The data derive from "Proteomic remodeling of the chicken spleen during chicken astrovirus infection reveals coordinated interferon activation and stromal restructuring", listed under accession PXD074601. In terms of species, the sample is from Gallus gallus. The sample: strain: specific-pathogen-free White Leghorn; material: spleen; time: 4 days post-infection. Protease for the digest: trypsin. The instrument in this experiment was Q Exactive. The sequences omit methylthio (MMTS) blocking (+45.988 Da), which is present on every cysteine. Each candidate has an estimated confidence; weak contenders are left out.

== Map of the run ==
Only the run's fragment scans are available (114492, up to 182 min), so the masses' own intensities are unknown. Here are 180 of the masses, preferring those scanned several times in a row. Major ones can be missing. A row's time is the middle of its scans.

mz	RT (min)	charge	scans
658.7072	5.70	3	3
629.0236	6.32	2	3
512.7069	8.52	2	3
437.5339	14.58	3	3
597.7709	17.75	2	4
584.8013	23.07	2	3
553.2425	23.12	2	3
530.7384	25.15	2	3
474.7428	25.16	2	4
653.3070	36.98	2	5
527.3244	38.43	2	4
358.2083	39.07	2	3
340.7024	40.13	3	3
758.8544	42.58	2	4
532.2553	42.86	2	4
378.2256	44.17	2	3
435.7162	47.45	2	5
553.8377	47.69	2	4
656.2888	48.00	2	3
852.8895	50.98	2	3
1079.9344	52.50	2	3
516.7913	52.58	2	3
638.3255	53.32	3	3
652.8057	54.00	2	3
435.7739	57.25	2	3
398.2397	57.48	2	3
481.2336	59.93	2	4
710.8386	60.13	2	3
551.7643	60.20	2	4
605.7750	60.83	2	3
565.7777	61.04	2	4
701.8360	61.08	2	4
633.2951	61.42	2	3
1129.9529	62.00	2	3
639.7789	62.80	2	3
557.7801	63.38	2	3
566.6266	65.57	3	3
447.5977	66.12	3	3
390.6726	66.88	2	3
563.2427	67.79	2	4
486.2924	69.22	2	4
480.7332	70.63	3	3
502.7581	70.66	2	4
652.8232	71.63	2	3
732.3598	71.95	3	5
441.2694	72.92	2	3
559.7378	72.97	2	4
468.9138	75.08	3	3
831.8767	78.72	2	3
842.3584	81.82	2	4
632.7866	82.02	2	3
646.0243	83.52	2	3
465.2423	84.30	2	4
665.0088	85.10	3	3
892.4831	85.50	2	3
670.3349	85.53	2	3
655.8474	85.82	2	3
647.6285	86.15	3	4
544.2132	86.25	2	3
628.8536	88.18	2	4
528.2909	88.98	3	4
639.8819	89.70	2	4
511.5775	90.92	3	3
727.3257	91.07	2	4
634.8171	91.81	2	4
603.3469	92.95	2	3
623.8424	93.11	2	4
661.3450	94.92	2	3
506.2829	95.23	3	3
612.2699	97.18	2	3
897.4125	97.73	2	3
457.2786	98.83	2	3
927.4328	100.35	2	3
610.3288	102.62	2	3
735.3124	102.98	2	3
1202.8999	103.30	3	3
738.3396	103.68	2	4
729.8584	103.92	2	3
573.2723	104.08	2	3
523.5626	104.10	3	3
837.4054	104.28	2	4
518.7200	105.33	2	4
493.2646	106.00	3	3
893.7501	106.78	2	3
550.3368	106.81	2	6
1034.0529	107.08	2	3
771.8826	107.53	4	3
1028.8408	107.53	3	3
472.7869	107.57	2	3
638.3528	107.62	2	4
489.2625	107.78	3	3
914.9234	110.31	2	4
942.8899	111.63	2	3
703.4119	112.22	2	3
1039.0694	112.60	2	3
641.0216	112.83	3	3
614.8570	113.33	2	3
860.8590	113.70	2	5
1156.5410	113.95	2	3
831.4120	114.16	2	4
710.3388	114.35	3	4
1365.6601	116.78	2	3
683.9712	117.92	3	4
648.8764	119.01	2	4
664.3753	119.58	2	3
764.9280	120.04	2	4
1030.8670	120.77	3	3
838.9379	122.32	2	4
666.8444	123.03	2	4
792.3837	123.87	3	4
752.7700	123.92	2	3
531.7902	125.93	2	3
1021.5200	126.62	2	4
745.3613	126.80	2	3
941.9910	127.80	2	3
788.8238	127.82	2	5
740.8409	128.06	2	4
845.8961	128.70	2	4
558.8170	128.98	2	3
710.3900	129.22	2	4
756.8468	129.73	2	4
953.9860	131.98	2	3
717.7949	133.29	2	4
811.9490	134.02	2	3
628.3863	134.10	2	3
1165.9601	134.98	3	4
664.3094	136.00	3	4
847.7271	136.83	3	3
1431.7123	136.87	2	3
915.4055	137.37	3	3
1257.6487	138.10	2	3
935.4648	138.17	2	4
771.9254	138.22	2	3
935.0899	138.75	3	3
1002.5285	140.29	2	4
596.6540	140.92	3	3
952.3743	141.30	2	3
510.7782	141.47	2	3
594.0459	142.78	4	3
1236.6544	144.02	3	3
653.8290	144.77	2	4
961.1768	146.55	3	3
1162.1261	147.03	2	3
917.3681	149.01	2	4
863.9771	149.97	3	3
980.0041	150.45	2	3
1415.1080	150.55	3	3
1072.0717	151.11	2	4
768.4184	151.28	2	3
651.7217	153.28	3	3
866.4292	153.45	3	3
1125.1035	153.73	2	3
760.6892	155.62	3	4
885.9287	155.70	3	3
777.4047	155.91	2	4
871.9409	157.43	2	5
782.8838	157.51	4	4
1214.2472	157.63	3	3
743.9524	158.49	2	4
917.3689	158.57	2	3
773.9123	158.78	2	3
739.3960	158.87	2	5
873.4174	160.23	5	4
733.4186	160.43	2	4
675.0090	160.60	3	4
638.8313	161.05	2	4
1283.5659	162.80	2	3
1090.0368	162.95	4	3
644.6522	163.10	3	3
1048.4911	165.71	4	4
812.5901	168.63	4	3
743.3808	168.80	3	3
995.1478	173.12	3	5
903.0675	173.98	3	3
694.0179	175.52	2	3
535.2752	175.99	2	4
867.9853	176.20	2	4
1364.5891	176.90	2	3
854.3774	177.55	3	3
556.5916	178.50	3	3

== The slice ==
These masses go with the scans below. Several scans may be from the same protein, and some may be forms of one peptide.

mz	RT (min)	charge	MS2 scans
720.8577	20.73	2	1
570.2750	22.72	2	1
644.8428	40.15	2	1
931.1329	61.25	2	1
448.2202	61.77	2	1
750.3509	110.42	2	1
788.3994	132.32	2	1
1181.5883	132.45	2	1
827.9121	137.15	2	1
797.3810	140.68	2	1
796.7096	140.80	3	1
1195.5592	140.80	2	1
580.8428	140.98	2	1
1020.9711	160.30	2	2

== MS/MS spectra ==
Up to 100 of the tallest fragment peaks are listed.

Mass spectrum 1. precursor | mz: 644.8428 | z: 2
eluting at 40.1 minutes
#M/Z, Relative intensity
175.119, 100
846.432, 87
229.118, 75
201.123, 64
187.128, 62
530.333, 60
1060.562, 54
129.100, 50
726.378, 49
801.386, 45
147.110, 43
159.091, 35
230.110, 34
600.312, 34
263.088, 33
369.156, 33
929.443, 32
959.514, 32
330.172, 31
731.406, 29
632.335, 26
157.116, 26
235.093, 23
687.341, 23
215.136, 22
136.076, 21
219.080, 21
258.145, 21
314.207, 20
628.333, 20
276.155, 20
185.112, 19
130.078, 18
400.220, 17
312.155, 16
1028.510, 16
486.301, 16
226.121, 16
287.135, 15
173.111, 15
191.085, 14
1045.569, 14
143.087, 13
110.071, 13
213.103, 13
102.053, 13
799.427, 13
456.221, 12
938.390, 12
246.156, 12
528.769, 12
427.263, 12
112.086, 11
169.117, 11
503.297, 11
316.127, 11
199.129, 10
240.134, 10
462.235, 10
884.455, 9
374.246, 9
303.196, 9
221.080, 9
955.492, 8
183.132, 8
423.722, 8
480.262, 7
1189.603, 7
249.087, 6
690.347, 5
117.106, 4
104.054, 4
ID: VETIDVEEAKR (prob. 99%)
From: DNA replication licensing factor MCM4 (MCM4, E1C2U4)
Fragment assignments: 112.086 = imm. R-NH3, 175.119 = y1, 201.123 = a2, 229.118 = b2, 312.155 = b3-H2O, 374.246 = y3, 423.722 = y7(2+), 480.262 = y8(2+), 503.297 = y4, 632.335 = y5, 731.406 = y6, 846.432 = y7, 959.514 = y8, 1060.562 = y9, 1189.603 = y10
Another precursor seems to contribute: LCVQNSPQEAR/2 at m/z 645.80, with 246.156 = y2, 263.088 = b2, 600.312 = y5, 687.341 = y6, 801.386 = y7, 929.443 = y8, 1028.510 = y9

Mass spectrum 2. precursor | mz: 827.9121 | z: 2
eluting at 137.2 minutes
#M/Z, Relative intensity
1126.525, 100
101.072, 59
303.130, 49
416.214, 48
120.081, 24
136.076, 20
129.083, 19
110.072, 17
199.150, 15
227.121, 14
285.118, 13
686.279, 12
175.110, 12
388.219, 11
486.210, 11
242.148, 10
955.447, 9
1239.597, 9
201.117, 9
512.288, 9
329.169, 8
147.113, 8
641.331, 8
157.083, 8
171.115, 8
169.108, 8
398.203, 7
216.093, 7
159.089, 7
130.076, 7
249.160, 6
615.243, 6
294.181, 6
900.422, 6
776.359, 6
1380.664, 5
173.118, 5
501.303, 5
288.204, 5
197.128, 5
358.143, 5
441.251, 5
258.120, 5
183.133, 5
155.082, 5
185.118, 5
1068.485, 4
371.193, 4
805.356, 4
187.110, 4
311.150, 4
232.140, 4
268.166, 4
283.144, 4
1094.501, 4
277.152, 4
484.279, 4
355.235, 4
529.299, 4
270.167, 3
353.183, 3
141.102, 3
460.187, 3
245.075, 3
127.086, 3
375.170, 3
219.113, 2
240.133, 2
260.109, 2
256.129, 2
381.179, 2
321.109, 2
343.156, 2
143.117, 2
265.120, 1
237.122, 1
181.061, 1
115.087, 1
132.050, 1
ID: SSQLIPEMQEAFFK (prob. 99%)
From: DNA replication licensing factor MCM4 (MCM4, E1C2U4)
Fragment assignments: 101.072 = imm. Q, 120.081 = imm. F, 147.113 = y1, 219.113 = int(AF), 260.109 = int(MQ), 277.152 = y2-NH3, 285.118 = b3-H2O, 294.181 = y2, 303.130 = b3, 355.235 = int(QLI), 358.143 = int(PEM), 388.219 = a4, 398.203 = b4-H2O, 416.214 = b4, 441.251 = y3, 460.187 = int(MQEA), 501.303 = a5, 512.288 = y4, 529.299 = b5, 615.243 = int(PEMQE), 641.331 = y5, 686.279 = int(PEMQEA), 900.422 = y7, 1126.525 = y9

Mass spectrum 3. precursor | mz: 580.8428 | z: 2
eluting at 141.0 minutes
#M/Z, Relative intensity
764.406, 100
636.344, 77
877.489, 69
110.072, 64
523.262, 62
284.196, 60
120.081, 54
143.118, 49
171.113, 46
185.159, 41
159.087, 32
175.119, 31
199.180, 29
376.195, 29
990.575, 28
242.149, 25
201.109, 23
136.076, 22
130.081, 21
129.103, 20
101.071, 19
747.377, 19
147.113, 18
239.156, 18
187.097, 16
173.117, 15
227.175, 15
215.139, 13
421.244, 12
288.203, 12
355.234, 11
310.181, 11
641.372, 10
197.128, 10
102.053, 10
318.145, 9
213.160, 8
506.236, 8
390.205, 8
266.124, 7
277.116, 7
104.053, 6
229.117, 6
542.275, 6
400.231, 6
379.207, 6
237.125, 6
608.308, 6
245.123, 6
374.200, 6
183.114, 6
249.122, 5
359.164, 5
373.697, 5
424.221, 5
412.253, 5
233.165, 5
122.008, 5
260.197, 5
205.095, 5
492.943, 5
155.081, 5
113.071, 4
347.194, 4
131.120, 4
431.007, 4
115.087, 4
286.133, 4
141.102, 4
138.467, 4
ID: GILLQLFGGSR (prob. 99%)
From: DNA replication licensing factor MCM4 (MCM4, E1C2U4)
Fragment assignments: 101.071 = imm. Q, 120.081 = imm. F, 143.118 = a2, 171.113 = b2, 175.119 = y1, 199.180 = int(IL-CO), 205.095 = int(FG), 227.175 = int(IL), 242.149 = int(LQ), 245.123 = y2-NH3, 284.196 = b3, 355.234 = int(LLQ), 359.164 = y4-NH3, 373.697 = y7-H2O(2+), 376.195 = y4, 506.236 = y5-NH3, 523.262 = y5, 636.344 = y6, 747.377 = y7-NH3, 764.406 = y7, 877.489 = y8, 990.575 = y9

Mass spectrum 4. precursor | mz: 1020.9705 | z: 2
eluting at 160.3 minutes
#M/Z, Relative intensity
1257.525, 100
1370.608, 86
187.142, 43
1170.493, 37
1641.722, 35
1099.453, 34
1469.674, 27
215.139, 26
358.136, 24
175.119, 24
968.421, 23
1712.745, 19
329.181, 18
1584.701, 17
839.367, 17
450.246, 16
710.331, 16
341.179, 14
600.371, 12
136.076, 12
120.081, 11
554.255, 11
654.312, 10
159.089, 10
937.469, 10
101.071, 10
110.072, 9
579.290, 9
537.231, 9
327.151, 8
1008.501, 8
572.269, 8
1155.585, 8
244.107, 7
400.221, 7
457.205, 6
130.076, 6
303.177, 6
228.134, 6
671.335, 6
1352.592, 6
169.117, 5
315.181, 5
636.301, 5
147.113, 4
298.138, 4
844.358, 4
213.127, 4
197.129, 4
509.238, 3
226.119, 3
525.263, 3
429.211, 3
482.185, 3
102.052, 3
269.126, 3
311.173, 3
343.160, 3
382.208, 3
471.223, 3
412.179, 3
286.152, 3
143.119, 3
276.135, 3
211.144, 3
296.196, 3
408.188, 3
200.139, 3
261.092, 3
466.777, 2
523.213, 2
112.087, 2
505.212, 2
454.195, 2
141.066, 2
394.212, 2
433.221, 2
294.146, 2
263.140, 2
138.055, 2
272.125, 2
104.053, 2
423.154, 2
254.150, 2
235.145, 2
ID: TLNAGDVLSAMEEMEFQR (prob. 99%)
From: DNA polymerase epsilon subunit 3 (POLE3, F1P2L0)
Fragment assignments: 101.071 = imm. Q, 104.053 = imm. M, 112.087 = imm. R-NH3, 120.081 = imm. F, 175.119 = y1, 187.142 = a2, 197.129 = b2-H2O, 200.139 = int(LN-CO), 215.139 = b2, 228.134 = int(LN), 261.092 = int(ME), 272.125 = int(GDV), 276.135 = int(FQ), 286.152 = y2-NH3, 303.177 = y2, 311.173 = b3-H2O, 329.181 = b3, 343.160 = int(AGDV), 358.136 = int(NAGD), 382.208 = b4-H2O, 400.221 = b4, 433.221 = y3-NH3, 450.246 = y3, 554.255 = b6-H2O, 572.269 = b6, 579.290 = y4, 654.312 = b7-NH3, 671.335 = b7, 710.331 = y5, 839.367 = y6, 968.421 = y7, 1099.453 = y8, 1170.493 = y9, 1257.525 = y10, 1352.592 = y11-H2O, 1370.608 = y11, 1469.674 = y12, 1584.701 = y13, 1641.722 = y14, 1712.745 = y15

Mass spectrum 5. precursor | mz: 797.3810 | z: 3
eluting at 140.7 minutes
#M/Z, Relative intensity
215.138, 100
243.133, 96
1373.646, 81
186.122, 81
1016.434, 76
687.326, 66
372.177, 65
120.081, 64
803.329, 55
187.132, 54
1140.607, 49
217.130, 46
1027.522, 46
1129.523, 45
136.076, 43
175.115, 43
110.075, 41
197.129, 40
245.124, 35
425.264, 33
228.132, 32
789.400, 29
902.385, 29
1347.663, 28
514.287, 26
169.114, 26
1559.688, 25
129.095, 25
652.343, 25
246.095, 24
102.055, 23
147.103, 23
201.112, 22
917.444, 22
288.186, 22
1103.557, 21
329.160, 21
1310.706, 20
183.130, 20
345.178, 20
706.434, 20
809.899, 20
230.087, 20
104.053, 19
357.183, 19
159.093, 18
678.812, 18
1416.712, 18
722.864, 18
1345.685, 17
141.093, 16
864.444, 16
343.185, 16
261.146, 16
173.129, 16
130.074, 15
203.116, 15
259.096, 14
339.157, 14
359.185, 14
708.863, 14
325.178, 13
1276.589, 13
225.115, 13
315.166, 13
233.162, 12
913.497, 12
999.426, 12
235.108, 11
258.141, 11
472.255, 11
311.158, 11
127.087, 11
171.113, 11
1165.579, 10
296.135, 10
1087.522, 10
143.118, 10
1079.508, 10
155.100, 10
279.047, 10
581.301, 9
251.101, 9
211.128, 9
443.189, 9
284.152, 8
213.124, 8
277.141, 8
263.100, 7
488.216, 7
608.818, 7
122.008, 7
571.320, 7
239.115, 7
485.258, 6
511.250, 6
ID: LEEINMVGEPFLNVNCDHLR at M+2 (prob. 98%)
From: DNA replication licensing factor MCM4 (MCM4, E1C2U4)
Fragment assignments: 102.055 = imm. E, 104.053 = imm. M, 120.081 = imm. F, 215.138 = a2, 243.133 = b2, 372.177 = b3, 425.264 = y3, 443.189 = y7-NH3(2+), 472.255 = int(PFLN), 485.258 = b4, 488.216 = int(EINM), 571.320 = int(PFLNV), 581.301 = b5-H2O, 678.812 = y11-NH3(2+), 687.326 = y11(2+), 803.329 = y6, 902.385 = y7, 999.426 = y8-NH3, 1016.434 = y8, 1129.523 = y9, 1276.589 = y10, 1373.646 = y11, 1559.688 = y13

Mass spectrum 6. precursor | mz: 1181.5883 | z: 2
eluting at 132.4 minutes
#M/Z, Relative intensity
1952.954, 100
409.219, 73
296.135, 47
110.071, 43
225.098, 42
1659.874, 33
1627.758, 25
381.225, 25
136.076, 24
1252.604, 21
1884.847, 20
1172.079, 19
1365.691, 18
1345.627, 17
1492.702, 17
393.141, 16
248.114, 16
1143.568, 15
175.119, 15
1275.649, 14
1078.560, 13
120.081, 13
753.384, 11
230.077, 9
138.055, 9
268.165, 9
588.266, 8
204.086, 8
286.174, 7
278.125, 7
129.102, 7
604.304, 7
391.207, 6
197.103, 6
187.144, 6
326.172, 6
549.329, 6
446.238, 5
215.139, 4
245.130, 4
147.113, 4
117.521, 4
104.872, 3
ID: HSAIPLDFDISSPLTYGTPSSR at M+1 (prob. 90%)
From: DNA replication licensing factor MCM4 (MCM4, E1C2U4)
Fragment assignments: 110.071 = imm. H, 120.081 = imm. F, 136.076 = imm. Y, 175.119 = y1, 187.144 = int(LT-CO), 197.103 = a2, 215.139 = int(LT), 225.098 = b2, 278.125 = b3-H2O, 296.135 = b3, 326.172 = int(PLD), 381.225 = a4, 391.207 = b4-H2O, 409.219 = b4, 446.238 = y4, 588.266 = int(PLDFD), 604.304 = y6, 1078.560 = y10, 1172.079 = precursor-H2O(2+), 1252.604 = y12, 1365.691 = y13, 1952.954 = y18

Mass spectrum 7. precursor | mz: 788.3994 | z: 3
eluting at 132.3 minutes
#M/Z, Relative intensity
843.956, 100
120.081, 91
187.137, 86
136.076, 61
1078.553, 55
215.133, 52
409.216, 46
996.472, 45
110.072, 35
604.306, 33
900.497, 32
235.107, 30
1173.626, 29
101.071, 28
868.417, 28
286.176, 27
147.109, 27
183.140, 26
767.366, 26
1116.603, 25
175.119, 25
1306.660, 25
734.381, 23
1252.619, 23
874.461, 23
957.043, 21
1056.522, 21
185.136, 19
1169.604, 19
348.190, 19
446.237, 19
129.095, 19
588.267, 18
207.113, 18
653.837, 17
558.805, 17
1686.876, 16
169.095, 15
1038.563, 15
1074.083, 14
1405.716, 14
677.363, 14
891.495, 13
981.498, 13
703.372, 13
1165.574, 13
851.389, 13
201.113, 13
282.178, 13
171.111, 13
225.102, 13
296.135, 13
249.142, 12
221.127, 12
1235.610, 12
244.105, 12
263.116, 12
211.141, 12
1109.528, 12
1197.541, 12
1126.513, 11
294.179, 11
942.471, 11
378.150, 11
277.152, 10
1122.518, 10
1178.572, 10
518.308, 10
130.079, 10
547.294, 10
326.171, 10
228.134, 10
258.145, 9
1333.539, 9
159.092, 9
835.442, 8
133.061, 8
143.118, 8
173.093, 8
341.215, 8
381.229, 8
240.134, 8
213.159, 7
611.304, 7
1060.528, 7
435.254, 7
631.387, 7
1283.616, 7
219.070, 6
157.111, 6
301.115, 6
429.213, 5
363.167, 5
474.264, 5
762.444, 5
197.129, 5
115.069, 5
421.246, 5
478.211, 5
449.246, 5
ID: HSAIPLDFDISSPLTYGTPSSR at M+2 (prob. 99%)
From: DNA replication licensing factor MCM4 (MCM4, E1C2U4)
Fragment assignments: 110.072 = imm. H, 120.081 = imm. F, 136.076 = imm. Y, 175.119 = y1, 225.102 = b2, 282.178 = int(AIP), 296.135 = b3, 326.171 = int(PLD), 409.216 = b4, 429.213 = y4-NH3, 446.237 = y4, 547.294 = y5, 588.267 = int(PLDFD), 604.306 = y6, 734.381 = b7, 767.366 = y7, 851.389 = y8-NH3, 868.417 = y8, 981.498 = y9, 996.472 = b9, 1060.528 = y10-H2O, 1078.553 = y10, 1165.574 = y11, 1178.572 = b11-H2O, 1235.610 = y12-NH3, 1252.619 = y12, 1283.616 = b12

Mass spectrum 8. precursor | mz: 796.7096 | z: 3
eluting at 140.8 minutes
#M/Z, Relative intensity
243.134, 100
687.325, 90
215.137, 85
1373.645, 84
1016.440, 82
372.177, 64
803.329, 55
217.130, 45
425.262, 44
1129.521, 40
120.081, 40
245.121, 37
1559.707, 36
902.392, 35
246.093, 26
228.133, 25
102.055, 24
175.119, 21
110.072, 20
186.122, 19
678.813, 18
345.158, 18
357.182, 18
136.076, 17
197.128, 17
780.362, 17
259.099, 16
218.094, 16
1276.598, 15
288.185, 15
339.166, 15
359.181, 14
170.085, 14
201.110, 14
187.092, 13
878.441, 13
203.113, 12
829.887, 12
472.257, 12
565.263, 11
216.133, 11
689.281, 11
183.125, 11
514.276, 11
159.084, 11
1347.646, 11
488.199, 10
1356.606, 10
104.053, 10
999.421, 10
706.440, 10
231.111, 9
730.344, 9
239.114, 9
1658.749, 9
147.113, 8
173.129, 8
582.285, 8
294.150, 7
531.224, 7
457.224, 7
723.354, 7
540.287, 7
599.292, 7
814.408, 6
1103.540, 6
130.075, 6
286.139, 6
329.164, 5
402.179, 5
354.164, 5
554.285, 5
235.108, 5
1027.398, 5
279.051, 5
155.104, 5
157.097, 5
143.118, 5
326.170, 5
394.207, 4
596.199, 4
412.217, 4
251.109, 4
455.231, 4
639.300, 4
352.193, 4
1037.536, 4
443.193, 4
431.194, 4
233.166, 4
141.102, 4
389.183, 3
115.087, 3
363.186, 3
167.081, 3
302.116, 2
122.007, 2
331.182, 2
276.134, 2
ID: LEEINMVGEPFLNVNCDHLR (prob. 99%)
From: DNA replication licensing factor MCM4 (MCM4, E1C2U4)
Fragment assignments: 102.055 = imm. E, 104.053 = imm. M, 110.072 = imm. H, 120.081 = imm. F, 157.097 = int(VG), 175.119 = y1, 215.137 = a2, 218.094 = int(NM-CO), 228.133 = int(IN), 243.134 = b2, 246.093 = int(NM), 286.139 = int(VGE), 345.158 = int(NMV), 354.164 = b3-H2O, 372.177 = b3, 402.179 = int(NMVG), 425.262 = y3, 431.194 = int(GEPF), 443.193 = y7-NH3(2+), 472.257 = int(PFLN), 540.287 = y4, 565.263 = y9(2+), 582.285 = b5-NH3, 678.813 = y11-NH3(2+), 687.325 = y11(2+), 689.281 = y5, 730.344 = b6, 780.362 = y13(2+), 803.329 = y6, 829.887 = y14(2+), 902.392 = y7, 999.421 = y8-NH3, 1016.440 = y8, 1129.521 = y9, 1276.598 = y10, 1356.606 = y11-NH3, 1373.645 = y11, 1559.707 = y13

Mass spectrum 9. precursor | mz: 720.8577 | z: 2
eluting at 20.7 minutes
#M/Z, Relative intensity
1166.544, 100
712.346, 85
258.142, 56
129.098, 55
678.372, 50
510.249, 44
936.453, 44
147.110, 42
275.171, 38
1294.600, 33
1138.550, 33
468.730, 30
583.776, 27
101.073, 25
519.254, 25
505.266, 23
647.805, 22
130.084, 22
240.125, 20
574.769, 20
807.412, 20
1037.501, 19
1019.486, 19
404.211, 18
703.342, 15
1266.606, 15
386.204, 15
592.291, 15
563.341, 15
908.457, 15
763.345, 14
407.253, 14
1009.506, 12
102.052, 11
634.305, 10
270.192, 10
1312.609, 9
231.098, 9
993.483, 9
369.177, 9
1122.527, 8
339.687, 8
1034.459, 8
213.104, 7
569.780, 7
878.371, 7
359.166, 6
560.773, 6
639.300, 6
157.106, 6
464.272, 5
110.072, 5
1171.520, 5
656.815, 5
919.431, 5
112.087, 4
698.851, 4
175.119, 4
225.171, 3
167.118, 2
ID: RLHGVDEETEQK (prob. 99%)
From: DNA replication licensing factor MCM4 (MCM4, E1C2U4)
Fragment assignments: 110.072 = imm. H, 112.087 = imm. R-NH3, 130.084 = y1-NH3, 147.110 = y1, 231.098 = int(ET), 258.142 = y2-NH3, 270.192 = b2, 275.171 = y2, 339.687 = b6(2+), 386.204 = y3-H2O, 404.211 = y3, 407.253 = b3, 464.272 = b4, 468.730 = b8(2+), 505.266 = y4, 510.249 = b9-H2O(2+), 519.254 = b9(2+), 563.341 = b5, 574.769 = b10-H2O(2+), 583.776 = b10(2+), 634.305 = y5, 647.805 = b11(2+), 678.372 = b6, 712.346 = precursor-NH3(2+), 763.345 = y6, 807.412 = b7, 878.371 = y7, 908.457 = a8, 919.431 = b8-NH3, 936.453 = b8, 1009.506 = a9, 1019.486 = b9-H2O, 1034.459 = y9, 1037.501 = b9, 1138.550 = a10, 1166.544 = b10, 1171.520 = y10, 1266.606 = y11-H2O, 1294.600 = b11

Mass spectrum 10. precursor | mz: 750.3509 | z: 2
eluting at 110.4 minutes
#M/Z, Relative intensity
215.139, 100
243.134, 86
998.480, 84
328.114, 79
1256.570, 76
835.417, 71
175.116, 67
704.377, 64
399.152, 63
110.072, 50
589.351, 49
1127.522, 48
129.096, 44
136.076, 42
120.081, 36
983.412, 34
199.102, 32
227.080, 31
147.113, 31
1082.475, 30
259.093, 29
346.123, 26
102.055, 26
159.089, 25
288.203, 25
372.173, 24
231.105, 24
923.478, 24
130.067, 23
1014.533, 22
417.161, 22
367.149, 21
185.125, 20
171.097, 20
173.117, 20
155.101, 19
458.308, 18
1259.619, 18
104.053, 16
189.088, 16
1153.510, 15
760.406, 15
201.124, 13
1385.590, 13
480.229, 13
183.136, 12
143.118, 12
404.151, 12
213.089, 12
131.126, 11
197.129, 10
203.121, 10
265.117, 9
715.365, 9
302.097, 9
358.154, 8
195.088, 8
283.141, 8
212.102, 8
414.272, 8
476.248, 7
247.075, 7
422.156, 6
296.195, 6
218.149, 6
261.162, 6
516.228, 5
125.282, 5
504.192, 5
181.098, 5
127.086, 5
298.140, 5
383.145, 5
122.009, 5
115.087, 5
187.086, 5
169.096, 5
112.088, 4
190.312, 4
ID: LEEEYMDMAVLR at M+1 (prob. 99%)
From: DNA replication licensing factor MCM4 (MCM4, E1C2U4)
Fragment assignments: 102.055 = imm. E, 104.053 = imm. M, 112.088 = imm. R-NH3, 136.076 = imm. Y, 175.116 = y1, 215.139 = a2, 243.134 = b2, 247.075 = int(MD), 259.093 = int(EE), 288.203 = y2, 372.173 = b3, 422.156 = int(EEY), 458.308 = y4, 589.351 = y5, 704.377 = y6, 835.417 = y7, 998.480 = y8, 1127.522 = y9, 1256.570 = y10

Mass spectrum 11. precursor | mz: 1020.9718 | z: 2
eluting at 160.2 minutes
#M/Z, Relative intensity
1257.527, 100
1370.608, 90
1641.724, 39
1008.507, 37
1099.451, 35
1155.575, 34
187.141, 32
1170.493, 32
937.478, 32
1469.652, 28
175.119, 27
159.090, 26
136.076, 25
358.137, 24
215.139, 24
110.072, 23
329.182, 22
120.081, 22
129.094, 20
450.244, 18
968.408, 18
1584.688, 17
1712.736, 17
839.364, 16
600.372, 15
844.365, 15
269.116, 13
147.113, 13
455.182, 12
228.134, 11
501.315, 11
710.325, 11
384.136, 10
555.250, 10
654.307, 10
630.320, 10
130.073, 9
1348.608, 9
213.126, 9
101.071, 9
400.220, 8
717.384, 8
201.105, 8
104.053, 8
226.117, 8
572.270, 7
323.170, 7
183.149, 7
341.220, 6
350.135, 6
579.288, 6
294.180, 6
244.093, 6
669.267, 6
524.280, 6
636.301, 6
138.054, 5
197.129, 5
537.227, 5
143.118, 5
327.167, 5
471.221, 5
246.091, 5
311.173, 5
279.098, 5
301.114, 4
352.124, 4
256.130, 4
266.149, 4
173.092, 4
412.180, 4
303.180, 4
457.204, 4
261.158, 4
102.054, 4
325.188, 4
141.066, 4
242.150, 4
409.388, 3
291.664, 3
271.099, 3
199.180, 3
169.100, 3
The same precursor as scan 4 and at about the same time. Recurring here: scan 4's y8, y9, y10, y11, y12, y13, y14 and y15.
ID: TLNAGDVLSAMEEMEFQR (prob. 99%)
From: DNA polymerase epsilon subunit 3 (POLE3, F1P2L0)
Fragment assignments: 101.071 = imm. Q, 102.054 = imm. E, 104.053 = imm. M, 120.081 = imm. F, 175.119 = y1, 187.141 = a2, 197.129 = b2-H2O, 215.139 = b2, 228.134 = int(LN), 244.093 = int(AGD), 303.180 = y2, 311.173 = b3-H2O, 329.182 = b3, 358.137 = int(NAGD), 400.220 = b4, 450.244 = y3, 555.250 = b6-NH3, 572.270 = b6, 579.288 = y4, 654.307 = b7-NH3, 710.325 = y5, 839.364 = y6, 968.408 = y7, 1099.451 = y8, 1170.493 = y9, 1257.527 = y10, 1370.608 = y11, 1469.652 = y12, 1584.688 = y13, 1641.724 = y14, 1712.736 = y15

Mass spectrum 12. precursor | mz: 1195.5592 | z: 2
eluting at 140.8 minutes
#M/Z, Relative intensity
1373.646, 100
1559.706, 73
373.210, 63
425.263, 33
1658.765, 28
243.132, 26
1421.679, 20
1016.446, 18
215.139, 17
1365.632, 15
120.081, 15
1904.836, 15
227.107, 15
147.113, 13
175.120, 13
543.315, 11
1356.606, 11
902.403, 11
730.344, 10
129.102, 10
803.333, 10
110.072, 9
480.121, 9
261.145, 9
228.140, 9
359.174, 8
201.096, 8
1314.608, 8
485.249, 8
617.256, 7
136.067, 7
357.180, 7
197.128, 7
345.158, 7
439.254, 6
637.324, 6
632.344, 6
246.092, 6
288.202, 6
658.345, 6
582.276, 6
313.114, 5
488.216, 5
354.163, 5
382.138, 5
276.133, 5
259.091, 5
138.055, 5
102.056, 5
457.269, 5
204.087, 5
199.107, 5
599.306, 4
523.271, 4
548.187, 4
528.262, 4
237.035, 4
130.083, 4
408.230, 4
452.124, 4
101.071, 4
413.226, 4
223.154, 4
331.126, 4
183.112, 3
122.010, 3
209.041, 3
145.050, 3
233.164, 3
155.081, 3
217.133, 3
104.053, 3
ID: LEEINMVGEPFLNVNCDHLR at M+2 (prob. 99%)
From: DNA replication licensing factor MCM4 (MCM4, E1C2U4)
Fragment assignments: 102.056 = imm. E, 104.053 = imm. M, 110.072 = imm. H, 120.081 = imm. F, 175.120 = y1, 215.139 = a2, 243.132 = b2, 246.092 = int(NM), 259.091 = int(EE), 288.202 = y2, 345.158 = int(NMV), 354.163 = b3-H2O, 357.180 = int(EIN), 359.174 = int(INM), 408.230 = y3-NH3, 425.263 = y3, 488.216 = int(EINM), 523.271 = y4-NH3, 582.276 = b5-NH3, 599.306 = b5, 730.344 = b6, 803.333 = y6, 902.403 = y7, 1016.446 = y8, 1356.606 = y11-NH3, 1373.646 = y11, 1559.706 = y13, 1658.765 = y14

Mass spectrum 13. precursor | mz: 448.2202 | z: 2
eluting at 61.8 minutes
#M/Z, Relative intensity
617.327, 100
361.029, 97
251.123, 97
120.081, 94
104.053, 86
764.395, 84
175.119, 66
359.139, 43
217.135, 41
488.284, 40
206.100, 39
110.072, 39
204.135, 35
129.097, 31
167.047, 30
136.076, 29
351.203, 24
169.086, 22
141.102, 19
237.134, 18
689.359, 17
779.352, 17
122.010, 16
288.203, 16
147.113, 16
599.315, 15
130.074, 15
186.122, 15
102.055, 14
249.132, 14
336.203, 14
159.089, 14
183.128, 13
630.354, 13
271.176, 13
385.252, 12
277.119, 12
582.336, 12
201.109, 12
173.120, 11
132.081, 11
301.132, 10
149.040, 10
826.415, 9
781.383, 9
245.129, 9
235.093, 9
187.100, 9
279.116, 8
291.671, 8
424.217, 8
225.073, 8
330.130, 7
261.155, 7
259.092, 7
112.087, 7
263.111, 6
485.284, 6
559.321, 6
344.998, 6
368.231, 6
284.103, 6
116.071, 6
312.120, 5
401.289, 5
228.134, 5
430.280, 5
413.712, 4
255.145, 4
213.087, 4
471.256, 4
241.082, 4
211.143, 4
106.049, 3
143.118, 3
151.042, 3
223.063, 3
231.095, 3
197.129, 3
ID: MFEEALR (prob. 95%)
From: DNA replication licensing factor MCM4 (MCM4, E1C2U4)
Fragment assignments: 102.055 = imm. E, 104.053 = imm. M, 112.087 = imm. R-NH3, 120.081 = imm. F, 175.119 = y1, 241.082 = int(EE-H2O), 251.123 = a2, 259.092 = int(EE), 271.176 = y2-NH3, 277.119 = int(FE), 279.116 = b2, 288.203 = y2, 312.120 = int(EEA-H2O), 330.130 = int(EEA), 471.256 = y4-NH3, 488.284 = y4, 599.315 = y5-H2O, 617.327 = y5, 764.395 = y6

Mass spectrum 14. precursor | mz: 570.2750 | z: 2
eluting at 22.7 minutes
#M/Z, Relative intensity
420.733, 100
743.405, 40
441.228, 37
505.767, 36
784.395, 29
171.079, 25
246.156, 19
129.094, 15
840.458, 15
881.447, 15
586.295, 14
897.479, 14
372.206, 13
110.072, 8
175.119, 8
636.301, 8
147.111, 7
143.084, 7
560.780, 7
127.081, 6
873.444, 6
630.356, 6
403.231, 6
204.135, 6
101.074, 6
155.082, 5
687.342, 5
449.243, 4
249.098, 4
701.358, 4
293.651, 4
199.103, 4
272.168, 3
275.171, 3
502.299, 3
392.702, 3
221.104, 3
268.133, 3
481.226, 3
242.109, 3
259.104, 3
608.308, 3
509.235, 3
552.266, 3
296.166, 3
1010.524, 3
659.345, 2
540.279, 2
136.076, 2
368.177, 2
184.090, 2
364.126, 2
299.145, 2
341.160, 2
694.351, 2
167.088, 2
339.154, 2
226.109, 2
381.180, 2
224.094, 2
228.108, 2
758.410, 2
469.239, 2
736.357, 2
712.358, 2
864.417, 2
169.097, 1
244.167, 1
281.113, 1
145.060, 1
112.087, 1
ID: GSNPPTPQDAR (prob. 99%)
From: DNA replication licensing factor MCM4 (MCM4, E1C2U4)
Fragment assignments: 112.087 = imm. R-NH3, 145.060 = b2, 175.119 = y1, 246.156 = y2, 259.104 = b3, 293.651 = y5(2+), 392.702 = y7(2+), 441.228 = y8(2+), 586.295 = y5, 636.301 = int(PPTPQD), 687.342 = y6, 784.395 = y7, 864.417 = y8-NH3, 881.447 = y8

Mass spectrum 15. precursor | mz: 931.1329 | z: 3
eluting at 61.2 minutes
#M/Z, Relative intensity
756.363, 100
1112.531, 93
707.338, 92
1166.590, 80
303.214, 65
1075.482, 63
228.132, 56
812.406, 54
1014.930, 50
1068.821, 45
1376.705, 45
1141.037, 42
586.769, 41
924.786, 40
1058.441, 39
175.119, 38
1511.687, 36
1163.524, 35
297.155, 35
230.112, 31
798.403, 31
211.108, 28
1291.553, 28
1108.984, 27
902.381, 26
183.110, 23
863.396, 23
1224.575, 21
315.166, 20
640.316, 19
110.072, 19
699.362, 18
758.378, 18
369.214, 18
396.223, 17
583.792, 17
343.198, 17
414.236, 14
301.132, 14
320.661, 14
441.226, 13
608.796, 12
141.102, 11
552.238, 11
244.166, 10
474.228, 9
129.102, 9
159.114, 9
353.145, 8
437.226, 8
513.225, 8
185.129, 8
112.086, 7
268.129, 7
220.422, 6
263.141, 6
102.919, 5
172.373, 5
ID: RRPDDSASTGELQPLPTSPPAEQSPR at M+2 (prob. 60%)
From: DNA replication licensing factor MCM4 (MCM4, E1C2U4), if the peptide is right
Fragment assignments: 112.086 = imm. R-NH3, 175.119 = y1, 320.661 = b5(2+), 441.226 = y8(2+), 583.792 = y11(2+), 586.769 = b11(2+), 640.316 = b5, 707.338 = b13(2+), 812.406 = b15(2+), 924.786 = precursor-NH3(3+), 1166.590 = y11, 1376.705 = y13

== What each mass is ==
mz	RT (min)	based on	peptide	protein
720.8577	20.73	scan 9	RLHGVDEETEQK	MCM4
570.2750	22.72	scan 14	GSNPPTPQDAR	MCM4
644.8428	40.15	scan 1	VETIDVEEAKR	MCM4
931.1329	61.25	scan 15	RRPDDSASTGELQPLPTSPPAEQSPR at M+2 (uncertain)	MCM4, if the peptide is right
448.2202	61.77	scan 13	MFEEALR	MCM4
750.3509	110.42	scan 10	LEEEYMDMAVLR at M+1	MCM4
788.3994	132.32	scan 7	HSAIPLDFDISSPLTYGTPSSR at M+2	MCM4
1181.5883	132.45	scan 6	HSAIPLDFDISSPLTYGTPSSR at M+1	MCM4
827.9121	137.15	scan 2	SSQLIPEMQEAFFK	MCM4
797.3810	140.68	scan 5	LEEINMVGEPFLNVNCDHLR at M+2	MCM4
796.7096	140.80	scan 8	LEEINMVGEPFLNVNCDHLR	MCM4
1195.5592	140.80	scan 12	LEEINMVGEPFLNVNCDHLR at M+2	MCM4
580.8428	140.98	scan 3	GILLQLFGGSR	MCM4
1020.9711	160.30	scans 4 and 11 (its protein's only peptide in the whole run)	TLNAGDVLSAMEEMEFQR	POLE3 (rests on one peptide)

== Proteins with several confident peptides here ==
- Scans 1, 2, 3, 5, 6, 7, 8, 9, 10, 12, 13 and 14: 9 peptides of DNA replication licensing factor MCM4 (MCM4, E1C2U4). These scans cover residues 18-28, 74-95, 193-212, 288-301, 424-435, 475-485, 673-684, 749-759 and 835-841 of its 859 residues. Scan 15 may belong here too.